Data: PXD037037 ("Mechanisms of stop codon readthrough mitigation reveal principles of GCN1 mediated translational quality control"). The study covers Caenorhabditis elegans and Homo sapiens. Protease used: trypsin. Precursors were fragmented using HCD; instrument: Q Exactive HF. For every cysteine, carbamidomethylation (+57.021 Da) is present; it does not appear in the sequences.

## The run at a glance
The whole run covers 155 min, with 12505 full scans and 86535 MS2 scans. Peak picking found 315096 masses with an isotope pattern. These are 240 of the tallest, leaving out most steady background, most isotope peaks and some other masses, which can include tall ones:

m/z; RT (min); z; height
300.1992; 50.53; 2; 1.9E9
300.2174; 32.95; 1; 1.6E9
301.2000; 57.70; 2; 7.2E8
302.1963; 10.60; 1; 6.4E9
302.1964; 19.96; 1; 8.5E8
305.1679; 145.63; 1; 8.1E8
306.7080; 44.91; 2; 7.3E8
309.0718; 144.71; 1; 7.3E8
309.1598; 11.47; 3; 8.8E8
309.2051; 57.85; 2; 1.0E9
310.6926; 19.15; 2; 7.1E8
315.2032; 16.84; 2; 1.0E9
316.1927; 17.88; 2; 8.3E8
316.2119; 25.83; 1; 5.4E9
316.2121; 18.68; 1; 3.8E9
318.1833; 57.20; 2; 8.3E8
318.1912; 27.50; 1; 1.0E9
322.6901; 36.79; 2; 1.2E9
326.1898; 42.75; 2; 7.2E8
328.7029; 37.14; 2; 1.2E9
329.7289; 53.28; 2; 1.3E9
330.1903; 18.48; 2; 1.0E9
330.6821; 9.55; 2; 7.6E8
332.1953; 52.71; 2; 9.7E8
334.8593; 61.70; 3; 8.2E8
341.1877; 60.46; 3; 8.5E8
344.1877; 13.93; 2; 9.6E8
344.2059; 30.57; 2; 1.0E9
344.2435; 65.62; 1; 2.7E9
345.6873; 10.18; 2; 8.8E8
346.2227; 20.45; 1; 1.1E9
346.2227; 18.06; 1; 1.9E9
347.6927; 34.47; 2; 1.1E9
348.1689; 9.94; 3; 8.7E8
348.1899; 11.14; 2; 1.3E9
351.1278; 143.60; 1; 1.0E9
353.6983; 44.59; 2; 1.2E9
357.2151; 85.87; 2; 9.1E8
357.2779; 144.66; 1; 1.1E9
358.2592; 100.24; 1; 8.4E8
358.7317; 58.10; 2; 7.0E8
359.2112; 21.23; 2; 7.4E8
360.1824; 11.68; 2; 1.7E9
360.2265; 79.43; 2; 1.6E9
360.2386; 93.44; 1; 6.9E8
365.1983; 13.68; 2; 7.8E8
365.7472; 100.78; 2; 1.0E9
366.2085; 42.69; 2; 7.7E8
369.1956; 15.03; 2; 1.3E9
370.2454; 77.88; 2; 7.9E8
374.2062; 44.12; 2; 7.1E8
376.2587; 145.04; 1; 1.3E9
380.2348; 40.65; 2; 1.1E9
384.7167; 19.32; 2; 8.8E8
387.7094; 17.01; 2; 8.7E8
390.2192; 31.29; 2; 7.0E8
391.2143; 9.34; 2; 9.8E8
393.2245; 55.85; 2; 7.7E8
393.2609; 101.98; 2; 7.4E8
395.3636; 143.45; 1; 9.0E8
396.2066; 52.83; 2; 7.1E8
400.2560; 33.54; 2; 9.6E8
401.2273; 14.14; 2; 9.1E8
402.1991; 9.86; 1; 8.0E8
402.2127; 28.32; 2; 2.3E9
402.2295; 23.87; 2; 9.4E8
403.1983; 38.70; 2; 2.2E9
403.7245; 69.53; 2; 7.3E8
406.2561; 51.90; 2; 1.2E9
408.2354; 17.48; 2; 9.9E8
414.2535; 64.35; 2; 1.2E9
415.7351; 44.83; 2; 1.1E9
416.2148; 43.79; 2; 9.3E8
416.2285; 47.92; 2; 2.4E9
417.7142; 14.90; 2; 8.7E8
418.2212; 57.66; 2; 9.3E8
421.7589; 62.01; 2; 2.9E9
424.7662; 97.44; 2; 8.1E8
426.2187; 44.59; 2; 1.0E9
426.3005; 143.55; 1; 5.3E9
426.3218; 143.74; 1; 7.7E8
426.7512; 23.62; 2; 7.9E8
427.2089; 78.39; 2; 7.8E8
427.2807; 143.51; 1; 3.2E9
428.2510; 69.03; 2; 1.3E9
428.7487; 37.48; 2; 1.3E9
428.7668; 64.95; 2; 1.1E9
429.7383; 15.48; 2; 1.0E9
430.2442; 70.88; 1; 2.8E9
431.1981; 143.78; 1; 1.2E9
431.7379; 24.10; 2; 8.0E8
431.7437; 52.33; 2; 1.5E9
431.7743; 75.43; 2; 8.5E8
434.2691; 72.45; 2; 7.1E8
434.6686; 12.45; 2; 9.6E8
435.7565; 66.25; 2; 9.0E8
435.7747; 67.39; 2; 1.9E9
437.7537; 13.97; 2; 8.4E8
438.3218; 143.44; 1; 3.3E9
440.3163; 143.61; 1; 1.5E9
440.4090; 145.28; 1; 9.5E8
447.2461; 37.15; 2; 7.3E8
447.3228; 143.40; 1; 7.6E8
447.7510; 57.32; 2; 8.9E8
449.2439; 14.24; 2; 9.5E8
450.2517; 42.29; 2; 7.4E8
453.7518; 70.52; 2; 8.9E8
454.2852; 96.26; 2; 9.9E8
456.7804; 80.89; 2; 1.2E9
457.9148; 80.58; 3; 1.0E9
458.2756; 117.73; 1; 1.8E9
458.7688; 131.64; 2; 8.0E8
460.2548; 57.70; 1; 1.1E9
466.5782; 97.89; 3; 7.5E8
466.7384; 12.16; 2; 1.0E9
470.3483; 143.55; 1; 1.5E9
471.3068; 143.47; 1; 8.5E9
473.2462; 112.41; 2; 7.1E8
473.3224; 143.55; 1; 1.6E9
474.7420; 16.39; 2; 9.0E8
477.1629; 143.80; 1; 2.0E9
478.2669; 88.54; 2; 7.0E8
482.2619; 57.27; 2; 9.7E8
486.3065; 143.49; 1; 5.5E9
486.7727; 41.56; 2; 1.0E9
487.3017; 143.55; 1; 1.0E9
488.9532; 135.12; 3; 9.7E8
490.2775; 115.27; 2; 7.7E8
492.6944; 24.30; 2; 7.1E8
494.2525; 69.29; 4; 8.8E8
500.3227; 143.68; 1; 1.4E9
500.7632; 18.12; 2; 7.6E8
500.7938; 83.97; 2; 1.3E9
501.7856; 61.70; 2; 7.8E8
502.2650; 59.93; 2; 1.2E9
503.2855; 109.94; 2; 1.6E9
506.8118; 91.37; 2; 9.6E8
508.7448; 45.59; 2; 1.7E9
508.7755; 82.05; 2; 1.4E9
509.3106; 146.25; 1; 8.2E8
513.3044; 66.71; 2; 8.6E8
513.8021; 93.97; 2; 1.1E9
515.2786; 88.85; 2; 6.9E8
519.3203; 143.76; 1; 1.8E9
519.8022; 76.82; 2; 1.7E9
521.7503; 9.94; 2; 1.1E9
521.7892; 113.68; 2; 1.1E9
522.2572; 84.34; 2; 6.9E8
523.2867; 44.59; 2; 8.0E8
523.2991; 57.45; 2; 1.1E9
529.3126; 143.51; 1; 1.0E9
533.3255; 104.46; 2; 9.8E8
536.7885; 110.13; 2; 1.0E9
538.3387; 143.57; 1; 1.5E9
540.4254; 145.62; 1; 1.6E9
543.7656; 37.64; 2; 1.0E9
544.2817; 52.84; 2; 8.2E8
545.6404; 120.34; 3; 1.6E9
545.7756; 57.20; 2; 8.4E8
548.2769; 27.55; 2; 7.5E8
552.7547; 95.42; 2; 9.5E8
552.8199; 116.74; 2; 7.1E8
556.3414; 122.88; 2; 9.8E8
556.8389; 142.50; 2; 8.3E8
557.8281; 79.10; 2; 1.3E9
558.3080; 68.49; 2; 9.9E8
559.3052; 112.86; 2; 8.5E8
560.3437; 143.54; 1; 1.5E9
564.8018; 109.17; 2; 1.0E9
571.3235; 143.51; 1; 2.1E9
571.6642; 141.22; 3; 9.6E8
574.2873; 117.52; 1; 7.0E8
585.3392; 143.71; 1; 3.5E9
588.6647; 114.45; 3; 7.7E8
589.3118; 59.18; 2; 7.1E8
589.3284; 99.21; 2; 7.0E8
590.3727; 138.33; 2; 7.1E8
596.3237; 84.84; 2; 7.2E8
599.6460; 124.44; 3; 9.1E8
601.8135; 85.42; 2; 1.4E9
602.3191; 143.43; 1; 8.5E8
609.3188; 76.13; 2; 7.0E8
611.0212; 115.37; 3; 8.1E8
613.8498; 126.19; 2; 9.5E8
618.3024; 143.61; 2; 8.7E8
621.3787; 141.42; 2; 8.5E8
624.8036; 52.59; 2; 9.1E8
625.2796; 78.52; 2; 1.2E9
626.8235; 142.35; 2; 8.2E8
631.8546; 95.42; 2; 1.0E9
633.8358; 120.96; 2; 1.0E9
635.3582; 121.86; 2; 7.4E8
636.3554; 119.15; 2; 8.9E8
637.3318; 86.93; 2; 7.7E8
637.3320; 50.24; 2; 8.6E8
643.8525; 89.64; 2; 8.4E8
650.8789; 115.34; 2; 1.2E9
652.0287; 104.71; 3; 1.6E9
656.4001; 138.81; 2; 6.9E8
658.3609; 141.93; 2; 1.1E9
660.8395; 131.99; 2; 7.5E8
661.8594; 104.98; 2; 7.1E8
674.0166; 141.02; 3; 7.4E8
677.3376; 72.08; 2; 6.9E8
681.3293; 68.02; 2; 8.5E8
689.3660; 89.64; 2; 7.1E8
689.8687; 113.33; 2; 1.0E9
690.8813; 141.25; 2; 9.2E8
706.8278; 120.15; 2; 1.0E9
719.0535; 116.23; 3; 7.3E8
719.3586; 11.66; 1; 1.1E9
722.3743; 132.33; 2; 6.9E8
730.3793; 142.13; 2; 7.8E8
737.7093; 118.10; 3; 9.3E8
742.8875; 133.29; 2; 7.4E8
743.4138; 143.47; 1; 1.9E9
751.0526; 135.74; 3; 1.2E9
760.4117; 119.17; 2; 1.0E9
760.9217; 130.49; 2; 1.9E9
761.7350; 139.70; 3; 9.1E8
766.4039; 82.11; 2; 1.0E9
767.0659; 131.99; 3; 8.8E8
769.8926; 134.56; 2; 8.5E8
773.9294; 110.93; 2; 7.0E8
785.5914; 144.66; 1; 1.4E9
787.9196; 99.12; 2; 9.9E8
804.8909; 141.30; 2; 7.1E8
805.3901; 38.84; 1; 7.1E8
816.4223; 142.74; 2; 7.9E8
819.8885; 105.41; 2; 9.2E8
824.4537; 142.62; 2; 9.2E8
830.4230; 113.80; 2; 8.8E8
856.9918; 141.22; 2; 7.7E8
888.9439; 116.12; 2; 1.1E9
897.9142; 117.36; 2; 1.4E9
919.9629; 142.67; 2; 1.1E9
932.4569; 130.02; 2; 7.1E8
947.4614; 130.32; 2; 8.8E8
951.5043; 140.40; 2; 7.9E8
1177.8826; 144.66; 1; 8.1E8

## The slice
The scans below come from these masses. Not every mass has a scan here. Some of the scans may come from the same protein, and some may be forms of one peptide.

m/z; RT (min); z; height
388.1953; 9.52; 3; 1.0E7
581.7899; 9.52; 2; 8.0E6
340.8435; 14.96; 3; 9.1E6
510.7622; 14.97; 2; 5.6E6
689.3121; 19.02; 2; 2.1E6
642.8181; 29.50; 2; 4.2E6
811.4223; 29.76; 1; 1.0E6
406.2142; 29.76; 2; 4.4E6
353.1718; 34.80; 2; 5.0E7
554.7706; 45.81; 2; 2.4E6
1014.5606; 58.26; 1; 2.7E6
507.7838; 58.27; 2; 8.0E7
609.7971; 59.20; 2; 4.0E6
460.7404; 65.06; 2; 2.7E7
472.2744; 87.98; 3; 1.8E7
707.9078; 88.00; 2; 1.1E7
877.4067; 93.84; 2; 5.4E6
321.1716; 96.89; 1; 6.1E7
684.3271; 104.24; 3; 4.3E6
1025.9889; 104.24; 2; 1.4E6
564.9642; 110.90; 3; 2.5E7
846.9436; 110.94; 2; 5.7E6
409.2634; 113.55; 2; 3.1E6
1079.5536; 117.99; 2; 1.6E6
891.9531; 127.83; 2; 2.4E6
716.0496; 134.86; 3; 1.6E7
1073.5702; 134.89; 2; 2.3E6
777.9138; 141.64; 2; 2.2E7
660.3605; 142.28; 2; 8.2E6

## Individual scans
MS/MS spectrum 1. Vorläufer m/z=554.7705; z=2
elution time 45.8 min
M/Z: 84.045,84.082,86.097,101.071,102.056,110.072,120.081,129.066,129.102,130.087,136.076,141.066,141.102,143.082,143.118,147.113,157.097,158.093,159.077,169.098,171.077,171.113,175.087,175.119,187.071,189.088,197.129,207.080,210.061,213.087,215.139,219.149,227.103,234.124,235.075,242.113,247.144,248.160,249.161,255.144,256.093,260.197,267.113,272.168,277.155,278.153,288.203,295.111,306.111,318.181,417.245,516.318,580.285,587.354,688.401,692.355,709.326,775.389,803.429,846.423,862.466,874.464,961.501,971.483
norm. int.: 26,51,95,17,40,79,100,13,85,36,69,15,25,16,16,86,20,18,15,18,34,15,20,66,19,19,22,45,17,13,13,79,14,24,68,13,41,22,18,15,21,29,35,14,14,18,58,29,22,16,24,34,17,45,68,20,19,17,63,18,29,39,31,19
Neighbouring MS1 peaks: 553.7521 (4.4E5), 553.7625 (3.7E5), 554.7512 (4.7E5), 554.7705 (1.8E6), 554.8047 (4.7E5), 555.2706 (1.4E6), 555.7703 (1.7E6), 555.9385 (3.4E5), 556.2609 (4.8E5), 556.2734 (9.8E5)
Likeliest peptide: M[+15.9949]SADTAVELR
Probability: 99%
Marked peaks:
  84.05 Imm-E-H2O
  86.10 Imm-L/I
  102.06 Imm-E
  158.09 y1-NH3
  171.08 b2-CH4SO
  175.12 y1
  207.08 a2
  235.08 b2
  242.11 b3-CH4SO
  288.20 y2
  306.11 b3
  417.25 y3
  516.32 y4
  587.35 y5
  688.40 y6
  803.43 y7
  874.46 y8
  961.50 y9

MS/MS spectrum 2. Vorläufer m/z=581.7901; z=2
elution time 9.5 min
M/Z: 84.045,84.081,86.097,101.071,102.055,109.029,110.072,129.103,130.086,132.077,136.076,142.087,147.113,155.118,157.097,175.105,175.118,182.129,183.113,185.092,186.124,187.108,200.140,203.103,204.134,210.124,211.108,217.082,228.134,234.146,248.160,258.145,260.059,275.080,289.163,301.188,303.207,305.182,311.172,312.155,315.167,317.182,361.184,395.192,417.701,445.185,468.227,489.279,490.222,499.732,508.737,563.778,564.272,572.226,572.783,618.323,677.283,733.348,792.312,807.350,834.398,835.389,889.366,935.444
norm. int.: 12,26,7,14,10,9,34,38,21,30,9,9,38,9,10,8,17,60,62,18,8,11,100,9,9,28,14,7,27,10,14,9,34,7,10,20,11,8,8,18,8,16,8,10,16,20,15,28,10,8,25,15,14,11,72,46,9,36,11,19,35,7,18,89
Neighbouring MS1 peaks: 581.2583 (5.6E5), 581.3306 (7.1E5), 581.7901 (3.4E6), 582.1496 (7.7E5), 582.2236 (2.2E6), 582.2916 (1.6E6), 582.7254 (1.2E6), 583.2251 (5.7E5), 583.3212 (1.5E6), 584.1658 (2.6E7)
Likeliest peptide: QVTTDEGERK
Probability: 99%
Marked peaks:
  84.05 Imm-E-H2O
  84.08 Imm-K-NH3
  101.07 a1
  102.06 Imm-E
  129.10 y1-H2O
  130.09 y1-NH3
  147.11 y1
  185.09 internal-TT-H2O
  200.14 a2
  203.10 internal-TT
  210.12 b2-H2O
  211.11 b2-NH3
  217.08 internal-TD
  228.13 b2
  301.19 a3
  311.17 b3-H2O
  312.16 b3-NH3
  417.70 y7 2+
  468.23 y8 2+
  489.28 y4
  499.73 b9-H2O 2+
  508.74 b9 2+
  572.78 prec-H2O 2+
  618.32 y5
  733.35 y6
  834.40 y7
  935.44 y8

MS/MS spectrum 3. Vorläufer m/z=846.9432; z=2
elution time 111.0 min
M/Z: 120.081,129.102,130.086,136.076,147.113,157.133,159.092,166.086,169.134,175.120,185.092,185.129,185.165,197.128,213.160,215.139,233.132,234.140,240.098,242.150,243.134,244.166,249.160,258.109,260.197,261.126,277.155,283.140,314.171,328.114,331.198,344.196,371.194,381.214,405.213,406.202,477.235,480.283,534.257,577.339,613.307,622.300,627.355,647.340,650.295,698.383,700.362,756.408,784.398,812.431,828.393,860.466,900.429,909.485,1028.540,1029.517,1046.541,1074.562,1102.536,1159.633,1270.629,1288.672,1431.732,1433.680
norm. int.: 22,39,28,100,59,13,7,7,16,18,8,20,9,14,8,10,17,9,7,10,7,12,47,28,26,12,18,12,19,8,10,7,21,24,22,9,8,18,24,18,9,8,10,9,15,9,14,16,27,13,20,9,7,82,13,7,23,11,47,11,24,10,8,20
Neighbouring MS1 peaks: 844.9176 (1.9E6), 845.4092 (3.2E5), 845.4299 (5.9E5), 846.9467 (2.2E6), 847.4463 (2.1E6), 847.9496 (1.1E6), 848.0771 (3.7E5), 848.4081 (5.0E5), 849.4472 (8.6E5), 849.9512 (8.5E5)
Likeliest peptide: YLQELHPNAFGYIK
Probability: 99%
Marked peaks:
  120.08 Imm-F
  129.10 y1-H2O
  130.09 y1-NH3
  136.08 Imm-Y
  147.11 y1
  215.14 internal-EL-CO
  240.10 internal-QE-H2O
  242.15 internal-LQ
  243.13 internal-EL
  249.16 a2
  258.11 internal-QE
  260.20 y2
  277.16 b2
  283.14 internal-PNA
  371.19 internal-LQE
  405.21 b3
  480.28 y4
  534.26 b4
  627.36 y5
  647.34 b5
  650.30 internal-PNAFGY
  698.38 y6
  700.36 y12-NH3 2+
  756.41 y13-H2O 2+
  784.40 b6
  812.43 y7
  909.49 y8
  1029.52 y9-NH3
  1046.54 y9
  1159.63 y10
  1270.63 b11
  1288.67 y11
  1433.68 b12

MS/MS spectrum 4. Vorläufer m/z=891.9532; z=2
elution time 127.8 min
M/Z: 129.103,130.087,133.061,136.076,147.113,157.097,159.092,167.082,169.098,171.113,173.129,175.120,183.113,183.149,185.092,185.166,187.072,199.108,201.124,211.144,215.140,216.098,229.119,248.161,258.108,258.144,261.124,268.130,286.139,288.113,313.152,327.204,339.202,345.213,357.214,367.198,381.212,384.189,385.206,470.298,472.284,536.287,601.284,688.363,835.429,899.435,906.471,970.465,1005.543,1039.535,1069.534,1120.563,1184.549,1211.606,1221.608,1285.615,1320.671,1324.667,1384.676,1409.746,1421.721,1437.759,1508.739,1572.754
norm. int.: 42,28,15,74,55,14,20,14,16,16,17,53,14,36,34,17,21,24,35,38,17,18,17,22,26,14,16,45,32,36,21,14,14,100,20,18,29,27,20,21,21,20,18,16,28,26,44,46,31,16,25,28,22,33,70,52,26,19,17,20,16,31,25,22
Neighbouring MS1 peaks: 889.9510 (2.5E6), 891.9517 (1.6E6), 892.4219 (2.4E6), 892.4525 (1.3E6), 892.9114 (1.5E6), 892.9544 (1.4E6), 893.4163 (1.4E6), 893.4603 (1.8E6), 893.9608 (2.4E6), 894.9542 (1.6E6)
Likeliest peptide: LPSTVTDVAFTDTM[+15.9949]LR
Probability: 99%
Marked peaks:
  175.12 y1
  183.15 a2
  211.14 b2
  268.13 internal-PST-H2O
  286.14 internal-PST
  381.21 b4-H2O
  385.21 internal-PSTV
  472.28 y4-CH4SO
  536.29 y4
  601.28 internal-PSTVTD
  688.36 y6-CH4SO
  835.43 y7-CH4SO
  899.44 y7
  906.47 y8-CH4SO
  970.47 y8
  1005.54 y9-CH4SO
  1069.53 y9
  1120.56 y10-CH4SO
  1184.55 y10
  1221.61 y11-CH4SO
  1285.62 y11
  1320.67 y12-CH4SO
  1384.68 y12
  1421.72 y13-CH4SO
  1572.75 y14

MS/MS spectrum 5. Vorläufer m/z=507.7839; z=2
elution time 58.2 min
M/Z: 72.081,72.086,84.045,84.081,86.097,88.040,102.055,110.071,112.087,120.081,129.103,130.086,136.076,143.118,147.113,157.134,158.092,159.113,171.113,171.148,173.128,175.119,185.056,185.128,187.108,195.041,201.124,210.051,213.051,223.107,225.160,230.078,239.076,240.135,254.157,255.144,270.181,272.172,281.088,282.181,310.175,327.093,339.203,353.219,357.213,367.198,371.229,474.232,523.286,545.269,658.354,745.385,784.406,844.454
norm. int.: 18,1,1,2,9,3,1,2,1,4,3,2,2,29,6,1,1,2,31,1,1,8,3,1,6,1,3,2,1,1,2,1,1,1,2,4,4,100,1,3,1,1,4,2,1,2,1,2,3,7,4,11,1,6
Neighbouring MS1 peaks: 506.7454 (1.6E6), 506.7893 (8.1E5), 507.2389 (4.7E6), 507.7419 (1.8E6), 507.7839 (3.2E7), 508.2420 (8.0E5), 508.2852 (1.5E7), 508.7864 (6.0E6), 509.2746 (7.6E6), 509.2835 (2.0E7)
Likeliest peptide: AVVSLASDPR
Probability: 99%
Marked peaks:
  72.08 Imm-V
  86.10 Imm-L/I
  88.04 Imm-D
  112.09 Imm-R-NH3
  143.12 a2
  157.13 internal-LA-CO
  158.09 y1-NH3
  159.11 internal-VS-CO
  171.11 b2
  173.13 internal-SL-CO
  175.12 y1
  185.13 internal-LA
  187.11 internal-VS
  201.12 internal-SL
  255.14 y2-NH3
  270.18 b3
  272.17 y2
  339.20 b4-H2O
  357.21 b4
  371.23 internal-VSLA
  474.23 y4
  545.27 y5
  658.35 y6
  745.39 y7
  844.45 y8

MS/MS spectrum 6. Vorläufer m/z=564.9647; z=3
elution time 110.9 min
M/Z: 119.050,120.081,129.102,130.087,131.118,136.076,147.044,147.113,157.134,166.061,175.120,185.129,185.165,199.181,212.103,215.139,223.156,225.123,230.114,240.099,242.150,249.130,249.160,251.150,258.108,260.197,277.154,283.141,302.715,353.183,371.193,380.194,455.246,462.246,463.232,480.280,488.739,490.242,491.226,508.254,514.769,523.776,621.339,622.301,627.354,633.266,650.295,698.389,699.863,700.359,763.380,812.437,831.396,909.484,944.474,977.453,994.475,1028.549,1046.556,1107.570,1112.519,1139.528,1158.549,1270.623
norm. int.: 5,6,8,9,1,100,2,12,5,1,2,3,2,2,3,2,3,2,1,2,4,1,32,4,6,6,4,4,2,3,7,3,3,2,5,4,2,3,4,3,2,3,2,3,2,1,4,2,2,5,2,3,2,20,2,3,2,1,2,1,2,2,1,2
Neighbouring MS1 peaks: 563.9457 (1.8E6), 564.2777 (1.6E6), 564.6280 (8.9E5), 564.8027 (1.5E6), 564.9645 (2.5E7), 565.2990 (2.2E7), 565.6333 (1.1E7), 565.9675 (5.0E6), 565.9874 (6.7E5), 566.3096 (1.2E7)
Same neutral mass as scan 3, at another charge and at about the same time. Recurring here: scan 3's b11, y1, y2, y4, y5, y6, y7 and y8.
Likeliest peptide: YLQELHPNAFGYIK
Probability: 99%
Marked peaks:
  120.08 Imm-F
  129.10 y1-H2O
  130.09 y1-NH3
  136.08 Imm-Y
  147.11 y1
  212.10 internal-PN
  223.16 internal-LH-CO
  230.11 internal-QE-CO
  240.10 internal-QE-H2O
  242.15 internal-LQ
  249.16 a2
  251.15 internal-LH
  258.11 internal-QE
  260.20 y2
  277.15 b2
  283.14 internal-PNA
  353.18 internal-LQE-H2O
  371.19 internal-LQE
  380.19 internal-ELH
  455.25 y8 2+
  462.25 internal-LHPN
  480.28 y4
  508.25 internal-QELH
  523.78 y9 2+
  627.35 y5
  650.30 internal-PNAFGY
  698.39 y6
  699.86 y12-H2O 2+
  700.36 y12-NH3 2+
  812.44 y7
  909.48 y8
  1270.62 b11

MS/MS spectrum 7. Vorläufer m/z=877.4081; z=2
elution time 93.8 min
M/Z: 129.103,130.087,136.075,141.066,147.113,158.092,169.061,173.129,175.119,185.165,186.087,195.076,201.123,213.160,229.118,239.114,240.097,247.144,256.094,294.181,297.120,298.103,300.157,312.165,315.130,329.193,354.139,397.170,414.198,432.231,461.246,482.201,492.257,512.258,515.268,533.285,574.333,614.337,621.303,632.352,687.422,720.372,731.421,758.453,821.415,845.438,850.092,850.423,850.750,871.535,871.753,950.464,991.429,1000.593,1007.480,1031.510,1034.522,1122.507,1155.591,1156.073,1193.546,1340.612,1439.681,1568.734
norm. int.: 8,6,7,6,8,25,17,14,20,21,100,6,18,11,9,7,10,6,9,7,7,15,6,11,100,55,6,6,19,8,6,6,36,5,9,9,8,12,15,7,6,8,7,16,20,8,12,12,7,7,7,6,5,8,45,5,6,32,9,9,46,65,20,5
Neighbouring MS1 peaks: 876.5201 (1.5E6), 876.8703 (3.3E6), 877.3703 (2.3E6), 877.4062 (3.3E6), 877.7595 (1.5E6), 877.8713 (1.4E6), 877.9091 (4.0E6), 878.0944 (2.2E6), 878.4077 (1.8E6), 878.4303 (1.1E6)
Likeliest peptide: NAEVFAN[+0.9840]GETVEYPGR
Probability: 99%
Marked peaks:
  136.08 Imm-Y
  158.09 a2
  169.06 b2-NH3
  173.13 internal-TV-CO
  175.12 y1
  186.09 b2
  201.12 internal-TV
  229.12 internal-EV
  247.14 internal-VF
  297.12 b3-H2O
  298.10 b3-NH3
  300.16 internal-AEV
  312.17 y3-NH3
  315.13 b3
  329.19 y3
  397.17 b4-NH3
  414.20 b4
  492.26 y4
  621.30 y5
  720.37 y6
  821.42 y7
  950.46 y8
  1007.48 y9
  1122.51 y10
  1193.55 y11
  1340.61 y12
  1439.68 y13
  1568.73 y14

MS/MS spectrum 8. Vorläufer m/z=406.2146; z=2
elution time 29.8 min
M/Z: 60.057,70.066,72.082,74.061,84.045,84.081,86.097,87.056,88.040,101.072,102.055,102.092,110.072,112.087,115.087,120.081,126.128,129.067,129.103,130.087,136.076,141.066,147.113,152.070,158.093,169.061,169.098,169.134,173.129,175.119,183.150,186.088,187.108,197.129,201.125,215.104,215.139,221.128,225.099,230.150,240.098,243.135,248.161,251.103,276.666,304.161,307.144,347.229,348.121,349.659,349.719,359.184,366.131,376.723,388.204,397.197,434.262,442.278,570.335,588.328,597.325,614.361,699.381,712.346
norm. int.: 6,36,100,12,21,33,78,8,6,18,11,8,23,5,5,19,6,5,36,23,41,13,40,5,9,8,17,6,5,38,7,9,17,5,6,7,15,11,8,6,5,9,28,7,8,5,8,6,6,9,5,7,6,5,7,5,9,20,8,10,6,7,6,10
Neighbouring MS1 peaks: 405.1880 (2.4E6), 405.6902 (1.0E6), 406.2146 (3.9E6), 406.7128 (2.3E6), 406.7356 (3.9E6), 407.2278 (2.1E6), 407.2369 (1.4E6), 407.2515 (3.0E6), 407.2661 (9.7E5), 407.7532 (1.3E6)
Likeliest peptide: VDYSVTK
Probability: 99%
Marked peaks:
  72.08 Imm-V
  74.06 Imm-T
  84.08 Imm-K-NH3
  88.04 Imm-D
  129.10 y1-H2O
  130.09 y1-NH3
  136.08 Imm-Y
  147.11 y1
  187.11 a2
  215.10 b2
  230.15 y2-H2O
  248.16 y2
  347.23 y3
  348.12 internal-DYS-H2O
  366.13 internal-DYS
  434.26 y4
  597.33 y5
  712.35 y6

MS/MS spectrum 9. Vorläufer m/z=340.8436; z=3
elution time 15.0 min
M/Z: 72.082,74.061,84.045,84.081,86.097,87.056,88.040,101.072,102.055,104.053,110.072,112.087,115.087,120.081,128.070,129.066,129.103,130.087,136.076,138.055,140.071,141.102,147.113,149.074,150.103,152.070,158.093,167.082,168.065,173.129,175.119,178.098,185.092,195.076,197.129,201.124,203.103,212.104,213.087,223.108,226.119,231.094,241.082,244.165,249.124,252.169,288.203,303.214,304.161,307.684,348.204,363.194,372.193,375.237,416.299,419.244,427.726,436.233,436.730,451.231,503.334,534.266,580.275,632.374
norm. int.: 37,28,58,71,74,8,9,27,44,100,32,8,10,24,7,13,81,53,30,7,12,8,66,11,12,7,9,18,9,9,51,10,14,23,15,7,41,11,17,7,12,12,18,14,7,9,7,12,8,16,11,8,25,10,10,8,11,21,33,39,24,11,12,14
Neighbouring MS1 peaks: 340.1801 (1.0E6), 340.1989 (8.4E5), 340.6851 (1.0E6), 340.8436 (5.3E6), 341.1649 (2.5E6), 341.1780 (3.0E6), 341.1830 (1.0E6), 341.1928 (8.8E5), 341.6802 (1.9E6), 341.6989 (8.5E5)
Likeliest peptide: MQEESLRK
Probability: 98%
Marked peaks:
  74.06 y1 2+
  84.05 Imm-E-H2O
  84.08 Imm-K-NH3
  86.10 Imm-L/I
  101.07 Imm-Q
  102.06 Imm-E
  104.05 Imm-M
  112.09 Imm-R-NH3
  129.10 y1-H2O
  130.09 y1-NH3
  147.11 y1
  252.17 y4 2+
  303.21 y2
  307.68 y5-H2O 2+
  416.30 y3
  436.23 y7-H2O 2+
  436.73 y7-NH3 2+
  503.33 y4
  632.37 y5

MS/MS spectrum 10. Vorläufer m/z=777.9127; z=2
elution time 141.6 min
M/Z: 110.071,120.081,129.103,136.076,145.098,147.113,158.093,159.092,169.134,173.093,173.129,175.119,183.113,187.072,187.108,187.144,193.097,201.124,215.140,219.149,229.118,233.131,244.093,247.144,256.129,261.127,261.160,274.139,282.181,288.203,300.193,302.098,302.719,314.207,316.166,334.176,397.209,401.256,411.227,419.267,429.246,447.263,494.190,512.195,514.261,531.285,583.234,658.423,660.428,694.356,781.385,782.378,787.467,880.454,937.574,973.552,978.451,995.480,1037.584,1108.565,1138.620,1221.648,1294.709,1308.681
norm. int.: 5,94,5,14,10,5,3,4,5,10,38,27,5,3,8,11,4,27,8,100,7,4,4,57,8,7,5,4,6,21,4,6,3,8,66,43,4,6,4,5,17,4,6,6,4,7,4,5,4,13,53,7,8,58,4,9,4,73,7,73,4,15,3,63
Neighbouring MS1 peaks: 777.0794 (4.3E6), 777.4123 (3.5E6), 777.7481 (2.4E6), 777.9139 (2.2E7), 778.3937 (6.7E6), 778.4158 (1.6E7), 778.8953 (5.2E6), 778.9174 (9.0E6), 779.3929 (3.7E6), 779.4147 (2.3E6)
Likeliest peptide: FVSILDVSYNEIR
Probability: 99%
Marked peaks:
  120.08 Imm-F
  136.08 Imm-Y
  158.09 y1-NH3
  173.13 internal-SI-CO
  175.12 y1
  183.11 internal-SI-H2O
  187.11 internal-VS
  201.12 internal-SI
  219.15 a2
  229.12 internal-LD
  244.09 internal-NE
  247.14 b2
  282.18 internal-VSI-H2O
  288.20 y2
  300.19 internal-VSI
  314.21 internal-SIL
  316.17 b3-H2O
  334.18 b3
  419.27 a4
  429.25 b4-H2O
  447.26 b4
  494.19 internal-SYNE
  514.26 y4-NH3
  531.29 y4
  694.36 y5
  781.39 y6
  880.45 y7
  978.45 y8-NH3
  995.48 y8
  1108.57 y9
  1221.65 y10
  1308.68 y11

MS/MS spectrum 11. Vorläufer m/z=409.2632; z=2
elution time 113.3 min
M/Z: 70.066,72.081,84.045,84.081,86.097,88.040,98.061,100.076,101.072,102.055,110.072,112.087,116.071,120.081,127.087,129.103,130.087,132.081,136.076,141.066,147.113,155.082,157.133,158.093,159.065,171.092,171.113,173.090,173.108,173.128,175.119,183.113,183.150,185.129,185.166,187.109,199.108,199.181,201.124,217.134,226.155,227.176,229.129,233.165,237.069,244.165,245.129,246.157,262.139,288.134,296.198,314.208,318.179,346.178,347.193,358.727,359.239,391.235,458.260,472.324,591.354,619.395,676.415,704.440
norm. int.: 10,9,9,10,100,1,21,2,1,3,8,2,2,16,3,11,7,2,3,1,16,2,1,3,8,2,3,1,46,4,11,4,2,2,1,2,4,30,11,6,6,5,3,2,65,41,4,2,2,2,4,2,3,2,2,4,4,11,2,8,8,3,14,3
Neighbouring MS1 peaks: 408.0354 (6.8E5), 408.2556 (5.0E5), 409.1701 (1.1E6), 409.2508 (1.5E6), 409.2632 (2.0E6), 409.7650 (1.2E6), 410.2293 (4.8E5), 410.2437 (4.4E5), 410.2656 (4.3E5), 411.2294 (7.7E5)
Likeliest peptide: LLSIFPK
Probability: 99%
Marked peaks:
  70.07 Imm-P
  84.08 Imm-K-NH3
  86.10 Imm-L/I
  120.08 Imm-F
  129.10 y1-H2O
  130.09 y1-NH3
  147.11 y1
  173.13 internal-LS-CO
  183.11 internal-LS-H2O
  199.18 a2
  201.12 internal-LS
  217.13 internal-FP-CO
  226.16 y2-H2O
  227.18 b2
  244.17 y2
  245.13 internal-FP
  296.20 b3-H2O
  314.21 b3
  391.24 y3
  591.35 y5
  704.44 y6

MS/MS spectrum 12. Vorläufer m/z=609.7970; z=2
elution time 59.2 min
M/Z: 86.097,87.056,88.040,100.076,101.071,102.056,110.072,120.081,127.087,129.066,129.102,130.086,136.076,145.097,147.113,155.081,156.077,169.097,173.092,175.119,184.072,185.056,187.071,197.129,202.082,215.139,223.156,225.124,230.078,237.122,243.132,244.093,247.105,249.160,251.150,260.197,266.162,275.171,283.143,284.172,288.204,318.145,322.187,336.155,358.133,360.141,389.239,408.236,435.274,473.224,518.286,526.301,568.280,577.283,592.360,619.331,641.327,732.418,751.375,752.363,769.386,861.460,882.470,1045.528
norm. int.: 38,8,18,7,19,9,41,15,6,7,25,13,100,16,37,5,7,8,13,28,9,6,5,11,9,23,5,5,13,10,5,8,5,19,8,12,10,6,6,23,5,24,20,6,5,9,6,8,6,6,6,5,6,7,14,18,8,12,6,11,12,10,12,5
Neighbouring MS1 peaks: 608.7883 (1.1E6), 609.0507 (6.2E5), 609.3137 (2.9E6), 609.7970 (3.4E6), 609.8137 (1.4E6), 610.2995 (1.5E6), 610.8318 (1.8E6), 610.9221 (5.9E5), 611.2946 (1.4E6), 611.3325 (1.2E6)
Likeliest peptide: NDQEITEELK
Probability: 99%
Marked peaks:
  86.10 Imm-L/I
  87.06 a1
  88.04 Imm-D
  101.07 Imm-Q
  102.06 Imm-E
  129.10 y1-H2O
  130.09 y1-NH3
  147.11 y1
  202.08 a2
  230.08 b2
  260.20 y2
  358.13 b3
  360.14 internal-TEE
  389.24 y3
  473.22 internal-EITE
  518.29 y4
  619.33 y5
  732.42 y6
  861.46 y7
Likely also present: ATYIQDLEHK (2+), giving b2 173.09, y2 284.17, b3 336.16, y4 526.30, y5 641.33, y6 769.39, y7 882.47, y8 1045.53

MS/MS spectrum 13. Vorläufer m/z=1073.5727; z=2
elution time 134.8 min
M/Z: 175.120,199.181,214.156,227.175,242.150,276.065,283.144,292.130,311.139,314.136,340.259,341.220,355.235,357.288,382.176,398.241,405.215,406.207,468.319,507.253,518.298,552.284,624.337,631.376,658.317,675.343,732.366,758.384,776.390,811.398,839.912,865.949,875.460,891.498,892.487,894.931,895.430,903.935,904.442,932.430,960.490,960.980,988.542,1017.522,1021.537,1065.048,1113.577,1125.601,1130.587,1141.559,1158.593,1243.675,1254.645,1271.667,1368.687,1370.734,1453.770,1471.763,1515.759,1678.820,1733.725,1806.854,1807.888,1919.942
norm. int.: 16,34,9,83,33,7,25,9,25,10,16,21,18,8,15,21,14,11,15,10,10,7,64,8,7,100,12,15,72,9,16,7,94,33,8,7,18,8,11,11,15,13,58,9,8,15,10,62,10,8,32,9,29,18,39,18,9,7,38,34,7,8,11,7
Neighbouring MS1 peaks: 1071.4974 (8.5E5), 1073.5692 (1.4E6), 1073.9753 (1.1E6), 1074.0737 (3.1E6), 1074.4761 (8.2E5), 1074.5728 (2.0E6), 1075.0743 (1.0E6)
Likeliest peptide: ILLQYFNEHIVTPATSGSR
Probability: 99%
Marked peaks:
  175.12 y1
  199.18 a2
  214.16 internal-LQ-CO
  227.18 b2
  242.15 internal-LQ
  292.13 internal-QY
  340.26 b3
  355.24 internal-LLQ
  405.22 internal-LQY
  406.21 y4
  468.32 b4
  507.25 y5
  518.30 internal-LLQY
  552.28 internal-LQYF
  631.38 b5
  658.32 y7-NH3
  675.34 y7
  758.38 y14 2+
  776.39 y8
  839.91 y15 2+
  875.46 y9
  892.49 b7
  894.93 y16-H2O 2+
  895.43 y16-NH3 2+
  903.94 y16 2+
  904.44 y16 2+ iso1
  960.49 y17 2+
  988.54 y10
  1021.54 b8
  1065.05 prec-NH3 2+
  1125.60 y11
  1141.56 b9-NH3
  1158.59 b9
  1243.68 a10
  1254.65 y12
  1271.67 b10
  1368.69 y13
  1370.73 b11
  1453.77 b12-H2O
  1515.76 y14
  1678.82 y15
  1919.94 y17
Likely also present: YFAYDCDSSFPGIPEGPPK (2+), giving b2 311.14, y3 341.22, b3 382.18, y4 398.24, y6 624.34, y9 891.50

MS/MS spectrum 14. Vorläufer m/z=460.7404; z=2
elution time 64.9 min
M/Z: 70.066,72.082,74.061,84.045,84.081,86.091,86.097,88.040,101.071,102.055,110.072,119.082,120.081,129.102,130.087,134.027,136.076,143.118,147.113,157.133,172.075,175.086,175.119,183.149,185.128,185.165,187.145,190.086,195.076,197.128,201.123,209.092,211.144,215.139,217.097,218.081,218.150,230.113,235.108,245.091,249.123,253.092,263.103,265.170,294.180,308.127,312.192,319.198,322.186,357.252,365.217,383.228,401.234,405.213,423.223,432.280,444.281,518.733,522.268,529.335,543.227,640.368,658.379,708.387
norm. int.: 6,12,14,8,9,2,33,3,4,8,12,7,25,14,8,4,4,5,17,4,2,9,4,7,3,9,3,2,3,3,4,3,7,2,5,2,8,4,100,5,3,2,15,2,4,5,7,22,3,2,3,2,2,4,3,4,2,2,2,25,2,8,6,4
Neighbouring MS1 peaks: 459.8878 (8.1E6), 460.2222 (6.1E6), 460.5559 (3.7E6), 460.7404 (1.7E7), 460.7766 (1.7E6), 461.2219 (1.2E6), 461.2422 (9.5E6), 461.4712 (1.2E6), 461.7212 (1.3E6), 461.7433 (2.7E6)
Likeliest peptide: DFEPITAK
Probability: 99%
Marked peaks:
  70.07 Imm-P
  74.06 Imm-T
  84.05 Imm-E-H2O
  84.08 Imm-K-NH3
  86.10 Imm-L/I
  88.04 a1
  102.06 Imm-E
  120.08 Imm-F
  129.10 y1-H2O
  130.09 y1-NH3
  147.11 y1
  183.15 internal-PI-CO
  187.15 internal-IT-CO
  197.13 internal-IT-H2O
  201.12 y2-NH3
  211.14 internal-PI
  215.14 internal-IT
  218.15 y2
  235.11 a2
  245.09 b2-H2O
  263.10 b2
  265.17 y5 2+
  294.18 internal-PIT-H2O
  312.19 internal-PIT
  319.20 y3
  383.23 internal-PITA
  432.28 y4
  529.34 y5
  640.37 y6-H2O
  658.38 y6

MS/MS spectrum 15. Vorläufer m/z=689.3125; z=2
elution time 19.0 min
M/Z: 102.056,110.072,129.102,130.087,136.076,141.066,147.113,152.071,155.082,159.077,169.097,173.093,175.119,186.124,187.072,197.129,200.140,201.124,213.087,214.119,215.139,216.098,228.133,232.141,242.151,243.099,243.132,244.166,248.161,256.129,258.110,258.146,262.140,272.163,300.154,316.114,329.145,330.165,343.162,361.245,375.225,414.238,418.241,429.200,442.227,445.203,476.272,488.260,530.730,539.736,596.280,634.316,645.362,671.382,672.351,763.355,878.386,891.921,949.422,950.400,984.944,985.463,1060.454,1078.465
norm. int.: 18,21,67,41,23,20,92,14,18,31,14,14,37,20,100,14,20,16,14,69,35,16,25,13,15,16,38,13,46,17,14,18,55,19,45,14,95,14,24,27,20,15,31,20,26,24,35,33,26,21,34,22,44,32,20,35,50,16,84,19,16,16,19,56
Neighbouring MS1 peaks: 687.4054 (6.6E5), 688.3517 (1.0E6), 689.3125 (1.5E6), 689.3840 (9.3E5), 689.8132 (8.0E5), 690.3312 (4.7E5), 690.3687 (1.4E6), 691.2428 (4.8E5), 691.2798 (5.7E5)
Likeliest peptide: GEIEADETDRDK
Probability: 99%
Marked peaks:
  102.06 Imm-E
  129.10 y1-H2O
  130.09 y1-NH3
  147.11 y1
  159.08 a2
  187.07 b2
  215.14 internal-EI-CO
  243.13 internal-EI
  262.14 y2
  272.16 a3
  300.15 b3
  316.11 internal-EAD
  418.24 y3
  429.20 b4
  530.73 y9-H2O 2+
  539.74 y9 2+
  596.28 y10 2+
  634.32 y5
  763.36 y6
  878.39 y7
  949.42 y8
  1060.45 y9-H2O
  1078.47 y9

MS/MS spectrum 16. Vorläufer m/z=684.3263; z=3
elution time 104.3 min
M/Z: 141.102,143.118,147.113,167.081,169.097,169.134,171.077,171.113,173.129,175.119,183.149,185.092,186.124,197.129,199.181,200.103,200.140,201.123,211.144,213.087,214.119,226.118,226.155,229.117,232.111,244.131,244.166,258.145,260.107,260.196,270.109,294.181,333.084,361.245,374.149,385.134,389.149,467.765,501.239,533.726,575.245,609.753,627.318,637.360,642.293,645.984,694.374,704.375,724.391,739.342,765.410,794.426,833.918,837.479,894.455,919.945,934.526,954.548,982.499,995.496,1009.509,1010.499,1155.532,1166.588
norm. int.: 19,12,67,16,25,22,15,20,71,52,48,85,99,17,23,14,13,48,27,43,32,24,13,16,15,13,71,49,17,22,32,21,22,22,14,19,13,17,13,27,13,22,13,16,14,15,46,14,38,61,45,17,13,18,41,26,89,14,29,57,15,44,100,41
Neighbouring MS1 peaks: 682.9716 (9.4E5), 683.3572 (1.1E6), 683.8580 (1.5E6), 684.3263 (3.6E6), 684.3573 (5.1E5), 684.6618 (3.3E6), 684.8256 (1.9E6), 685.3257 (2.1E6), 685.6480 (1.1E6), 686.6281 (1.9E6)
Likeliest peptide: DPGDCVETDKPISFETLK
Probability: 99%
Marked peaks:
  147.11 y1
  185.09 a2
  213.09 b2
  260.20 y2
  270.11 b3
  333.08 internal-GDC
  361.25 y3
  385.13 b4
  389.15 internal-CVE
  467.77 y8 2+
  637.36 y5
  645.98 y17 3+
  704.38 y12 2+
  724.39 y6
  833.92 y14 2+
  837.48 y7
  919.95 y16 2+
  934.53 y8

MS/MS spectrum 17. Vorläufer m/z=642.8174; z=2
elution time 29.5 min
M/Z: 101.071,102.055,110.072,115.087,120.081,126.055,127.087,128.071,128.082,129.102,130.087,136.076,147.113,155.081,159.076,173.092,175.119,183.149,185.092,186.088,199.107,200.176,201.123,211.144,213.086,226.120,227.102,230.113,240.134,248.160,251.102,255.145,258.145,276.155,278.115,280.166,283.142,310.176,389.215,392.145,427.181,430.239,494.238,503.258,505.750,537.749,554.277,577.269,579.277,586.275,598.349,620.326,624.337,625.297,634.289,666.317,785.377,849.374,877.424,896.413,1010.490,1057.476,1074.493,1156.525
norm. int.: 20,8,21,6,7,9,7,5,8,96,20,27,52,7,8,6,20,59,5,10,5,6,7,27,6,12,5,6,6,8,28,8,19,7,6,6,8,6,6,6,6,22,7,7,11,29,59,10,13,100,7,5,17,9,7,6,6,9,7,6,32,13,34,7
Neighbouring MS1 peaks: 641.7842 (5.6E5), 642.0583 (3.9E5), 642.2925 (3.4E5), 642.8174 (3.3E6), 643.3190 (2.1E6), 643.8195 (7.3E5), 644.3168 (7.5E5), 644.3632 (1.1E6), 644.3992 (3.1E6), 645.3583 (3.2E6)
Likeliest peptide: KVDEFYNNQK
Probability: 98%
Marked peaks:
  101.07 Imm-Q
  102.06 Imm-E
  120.08 Imm-F
  129.10 y1-H2O
  130.09 y1-NH3
  136.08 Imm-Y
  147.11 y1
  200.18 a2
  211.14 b2-NH3
  258.15 y2-NH3
  389.22 y3
  503.26 y4
  666.32 y5
  896.41 b7
  1156.53 y9
Likely also present: LPPQNTGM[+15.9949]GPEK (2+), giving y2 276.16, y5 577.27, y6 634.29, y8 849.37, y10 1074.49

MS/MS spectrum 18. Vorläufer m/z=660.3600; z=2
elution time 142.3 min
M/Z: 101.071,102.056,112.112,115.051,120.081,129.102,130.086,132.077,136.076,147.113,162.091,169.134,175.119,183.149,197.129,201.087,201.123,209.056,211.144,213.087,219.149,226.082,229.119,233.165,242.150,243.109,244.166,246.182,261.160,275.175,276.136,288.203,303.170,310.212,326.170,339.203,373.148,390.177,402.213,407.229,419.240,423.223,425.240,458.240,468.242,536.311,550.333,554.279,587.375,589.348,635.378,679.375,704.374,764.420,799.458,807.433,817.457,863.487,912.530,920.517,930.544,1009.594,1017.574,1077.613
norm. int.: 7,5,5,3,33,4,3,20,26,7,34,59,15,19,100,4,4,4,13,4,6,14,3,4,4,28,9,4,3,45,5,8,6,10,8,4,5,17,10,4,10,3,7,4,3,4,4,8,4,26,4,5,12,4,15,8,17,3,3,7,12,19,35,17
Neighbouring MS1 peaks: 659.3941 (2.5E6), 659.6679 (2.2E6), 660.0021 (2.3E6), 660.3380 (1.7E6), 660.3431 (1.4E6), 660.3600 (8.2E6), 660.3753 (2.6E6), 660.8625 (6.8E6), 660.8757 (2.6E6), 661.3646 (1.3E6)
Likeliest peptide: NQFLLDGLPFR
Probability: 99%
Marked peaks:
  101.07 Imm-Q
  120.08 Imm-F
  175.12 y1
  226.08 b2-NH3
  243.11 b2
  373.15 b3-NH3
  390.18 b3
  402.21 y3-NH3
  419.24 y3
  589.35 y5
  704.37 y6
  817.46 y7
  912.53 y8-H2O
  930.54 y8
  1077.61 y9

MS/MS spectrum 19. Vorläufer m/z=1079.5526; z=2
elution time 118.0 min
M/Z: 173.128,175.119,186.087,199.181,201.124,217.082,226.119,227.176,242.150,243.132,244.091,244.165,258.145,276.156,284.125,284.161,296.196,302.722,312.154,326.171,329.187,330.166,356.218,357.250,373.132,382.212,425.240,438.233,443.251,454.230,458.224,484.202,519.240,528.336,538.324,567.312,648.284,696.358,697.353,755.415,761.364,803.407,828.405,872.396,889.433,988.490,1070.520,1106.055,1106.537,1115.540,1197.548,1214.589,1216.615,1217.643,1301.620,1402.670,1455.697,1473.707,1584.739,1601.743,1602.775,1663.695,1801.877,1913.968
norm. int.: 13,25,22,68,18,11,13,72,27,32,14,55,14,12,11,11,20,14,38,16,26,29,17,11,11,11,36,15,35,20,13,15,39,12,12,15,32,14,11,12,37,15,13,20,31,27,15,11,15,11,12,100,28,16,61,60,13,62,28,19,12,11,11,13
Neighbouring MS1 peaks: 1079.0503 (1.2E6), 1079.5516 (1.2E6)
Likeliest peptide: LLESLQATSPEVQLENEEK selected as M+1
Probability: 99%
Marked peaks:
  173.13 internal-SL-CO
  199.18 a2
  201.12 internal-SL
  217.08 internal-ES
  227.18 b2
  242.15 internal-LQ
  243.13 internal-LE
  244.09 internal-EN
  258.15 y2-H2O
  276.16 y2
  312.15 internal-LES-H2O
  326.17 internal-PEV
  330.17 internal-LES
  356.22 b3
  425.24 b4-H2O
  443.25 b4
  454.23 internal-PEVQ
  458.22 internal-ESLQ
  519.24 y4
  538.32 b5-H2O
  567.31 internal-PEVQL
  648.28 y5
  696.36 internal-PEVQLE
  761.36 y6
  872.40 y7-NH3
  889.43 y7
  988.49 y8
  1197.55 y10-NH3
  1214.59 y10
  1301.62 y11
  1402.67 y12
  1455.70 y13-H2O
  1473.71 y13
  1584.74 y14-NH3
  1601.74 y14
  1801.88 y16

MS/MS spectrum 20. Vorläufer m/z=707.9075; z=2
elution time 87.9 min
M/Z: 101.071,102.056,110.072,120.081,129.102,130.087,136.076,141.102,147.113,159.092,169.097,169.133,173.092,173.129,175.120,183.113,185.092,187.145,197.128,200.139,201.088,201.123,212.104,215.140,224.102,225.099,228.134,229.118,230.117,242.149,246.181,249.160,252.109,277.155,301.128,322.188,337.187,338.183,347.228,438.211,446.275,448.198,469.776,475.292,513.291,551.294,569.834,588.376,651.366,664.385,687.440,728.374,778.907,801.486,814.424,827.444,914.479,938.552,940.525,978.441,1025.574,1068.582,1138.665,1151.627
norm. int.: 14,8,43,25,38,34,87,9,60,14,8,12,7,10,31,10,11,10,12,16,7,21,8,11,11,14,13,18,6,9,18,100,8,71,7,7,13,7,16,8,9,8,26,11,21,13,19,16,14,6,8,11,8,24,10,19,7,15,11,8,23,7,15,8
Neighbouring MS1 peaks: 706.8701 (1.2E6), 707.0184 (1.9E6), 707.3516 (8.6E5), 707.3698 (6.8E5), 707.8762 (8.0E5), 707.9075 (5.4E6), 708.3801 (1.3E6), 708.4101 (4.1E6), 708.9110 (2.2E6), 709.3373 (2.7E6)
Likeliest peptide: LYLSHNVLQTVK
Probability: 99%
Marked peaks:
  101.07 Imm-Q
  110.07 Imm-H
  129.10 y1-H2O
  130.09 y1-NH3
  136.08 Imm-Y
  147.11 y1
  173.13 internal-LS-CO
  183.11 internal-LS-H2O
  201.12 internal-LS
  225.10 internal-SH
  242.15 internal-LQ
  246.18 y2
  249.16 a2
  252.11 internal-HN
  277.16 b2
  338.18 internal-LSH
  347.23 y3
  438.21 internal-SHNV
  469.78 y8 2+
  475.29 y4
  513.29 y9 2+
  569.83 y10 2+
  588.38 y5
  651.37 y11 2+
  687.44 y6
  728.37 b6
  801.49 y7
  827.44 b7
  938.55 y8
  940.53 b8
  1025.57 y9
  1068.58 b9
  1138.67 y10
  1151.63 b10-H2O

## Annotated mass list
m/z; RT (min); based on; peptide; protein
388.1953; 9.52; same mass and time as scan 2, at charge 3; QVTTDEGERK; rab-6.2
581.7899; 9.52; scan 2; QVTTDEGERK; rab-6.2
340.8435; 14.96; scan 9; MQEESLRK; atad-3
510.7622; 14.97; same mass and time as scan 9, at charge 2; MQEESLRK; atad-3
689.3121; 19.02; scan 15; GEIEADETDRDK; Aspartyl/asparaginy/proline hydroxylase domain-containing protein (A8WHT8)
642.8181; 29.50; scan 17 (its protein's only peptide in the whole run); KVDEFYNNQK; Cation efflux protein cytoplasmic domain-containing protein (Q21304) (rests on one peptide)
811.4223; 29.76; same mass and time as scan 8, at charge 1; VDYSVTK; Aspartyl/asparaginy/proline hydroxylase domain-containing protein (A8WHT8)
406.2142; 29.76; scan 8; VDYSVTK; Aspartyl/asparaginy/proline hydroxylase domain-containing protein (A8WHT8)
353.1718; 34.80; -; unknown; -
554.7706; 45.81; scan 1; M[+15.9949]SADTAVELR; dhs-9
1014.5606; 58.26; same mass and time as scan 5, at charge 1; AVVSLASDPR; dhs-9
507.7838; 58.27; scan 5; AVVSLASDPR; dhs-9
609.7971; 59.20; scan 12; NDQEITEELK; lron-7
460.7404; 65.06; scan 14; DFEPITAK; lron-7
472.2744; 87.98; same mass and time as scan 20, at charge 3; LYLSHNVLQTVK; lron-7
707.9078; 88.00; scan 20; LYLSHNVLQTVK; lron-7
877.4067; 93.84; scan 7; NAEVFAN[+0.9840]GETVEYPGR; dhs-9
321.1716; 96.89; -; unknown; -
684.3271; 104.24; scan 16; DPGDCVETDKPISFETLK; bgal-1
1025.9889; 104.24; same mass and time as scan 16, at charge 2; DPGDCVETDKPISFETLK; bgal-1
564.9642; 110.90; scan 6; YLQELHPNAFGYIK; lron-7
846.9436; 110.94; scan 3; YLQELHPNAFGYIK; lron-7
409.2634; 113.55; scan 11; LLSIFPK; iglr-2 (or a close relative)
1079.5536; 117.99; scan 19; LLESLQATSPEVQLENEEK selected as M+1; iglr-2
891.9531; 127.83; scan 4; LPSTVTDVAFTDTM[+15.9949]LR; iglr-2
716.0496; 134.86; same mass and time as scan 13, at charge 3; ILLQYFNEHIVTPATSGSR; atad-3
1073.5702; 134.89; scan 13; ILLQYFNEHIVTPATSGSR; atad-3
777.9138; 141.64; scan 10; FVSILDVSYNEIR; lron-7
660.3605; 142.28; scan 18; NQFLLDGLPFR; bgal-1

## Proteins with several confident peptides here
- Scans 1, 5 and 7: 3 peptides of Dehydrogenase/reductase SDR family member 1 (dhs-9, Q9N538). These scans cover residues 181-190 and 226-251 of its 319 residues.
- Scans 3, 6, 10, 12, 14 and 20: 5 peptides of LRRCT domain-containing protein (lron-7, Q21164). These scans cover residues 110-119, 177-184, 205-217, 233-244 and 409-422 of its 586 residues.
- Scans 4, 11 and 19: 3 peptides of Immunoglobulin domain and leucine-rich repeat-containing protein 2 (iglr-2, P34595). These scans cover residues 141-147, 295-310 and 663-681 of its 773 residues. 1 of the peptides could also come from a close relative.
- Scans 8 and 15: 2 peptides of Aspartyl/asparaginy/proline hydroxylase domain-containing protein (CELE_K09A9.6, A8WHT8). These scans cover residues 82-88 and 547-558 of its 920 residues.
- Scans 9 and 13: 2 peptides of ATPase family AAA domain-containing protein 3 (atad-3, Q20748). These scans cover residues 148-155 and 481-499 of its 595 residues.
- Scans 16 and 18: 2 peptides of Beta-galactosidase (bgal-1, Q27526). These scans cover residues 49-59 and 412-429 of its 653 residues.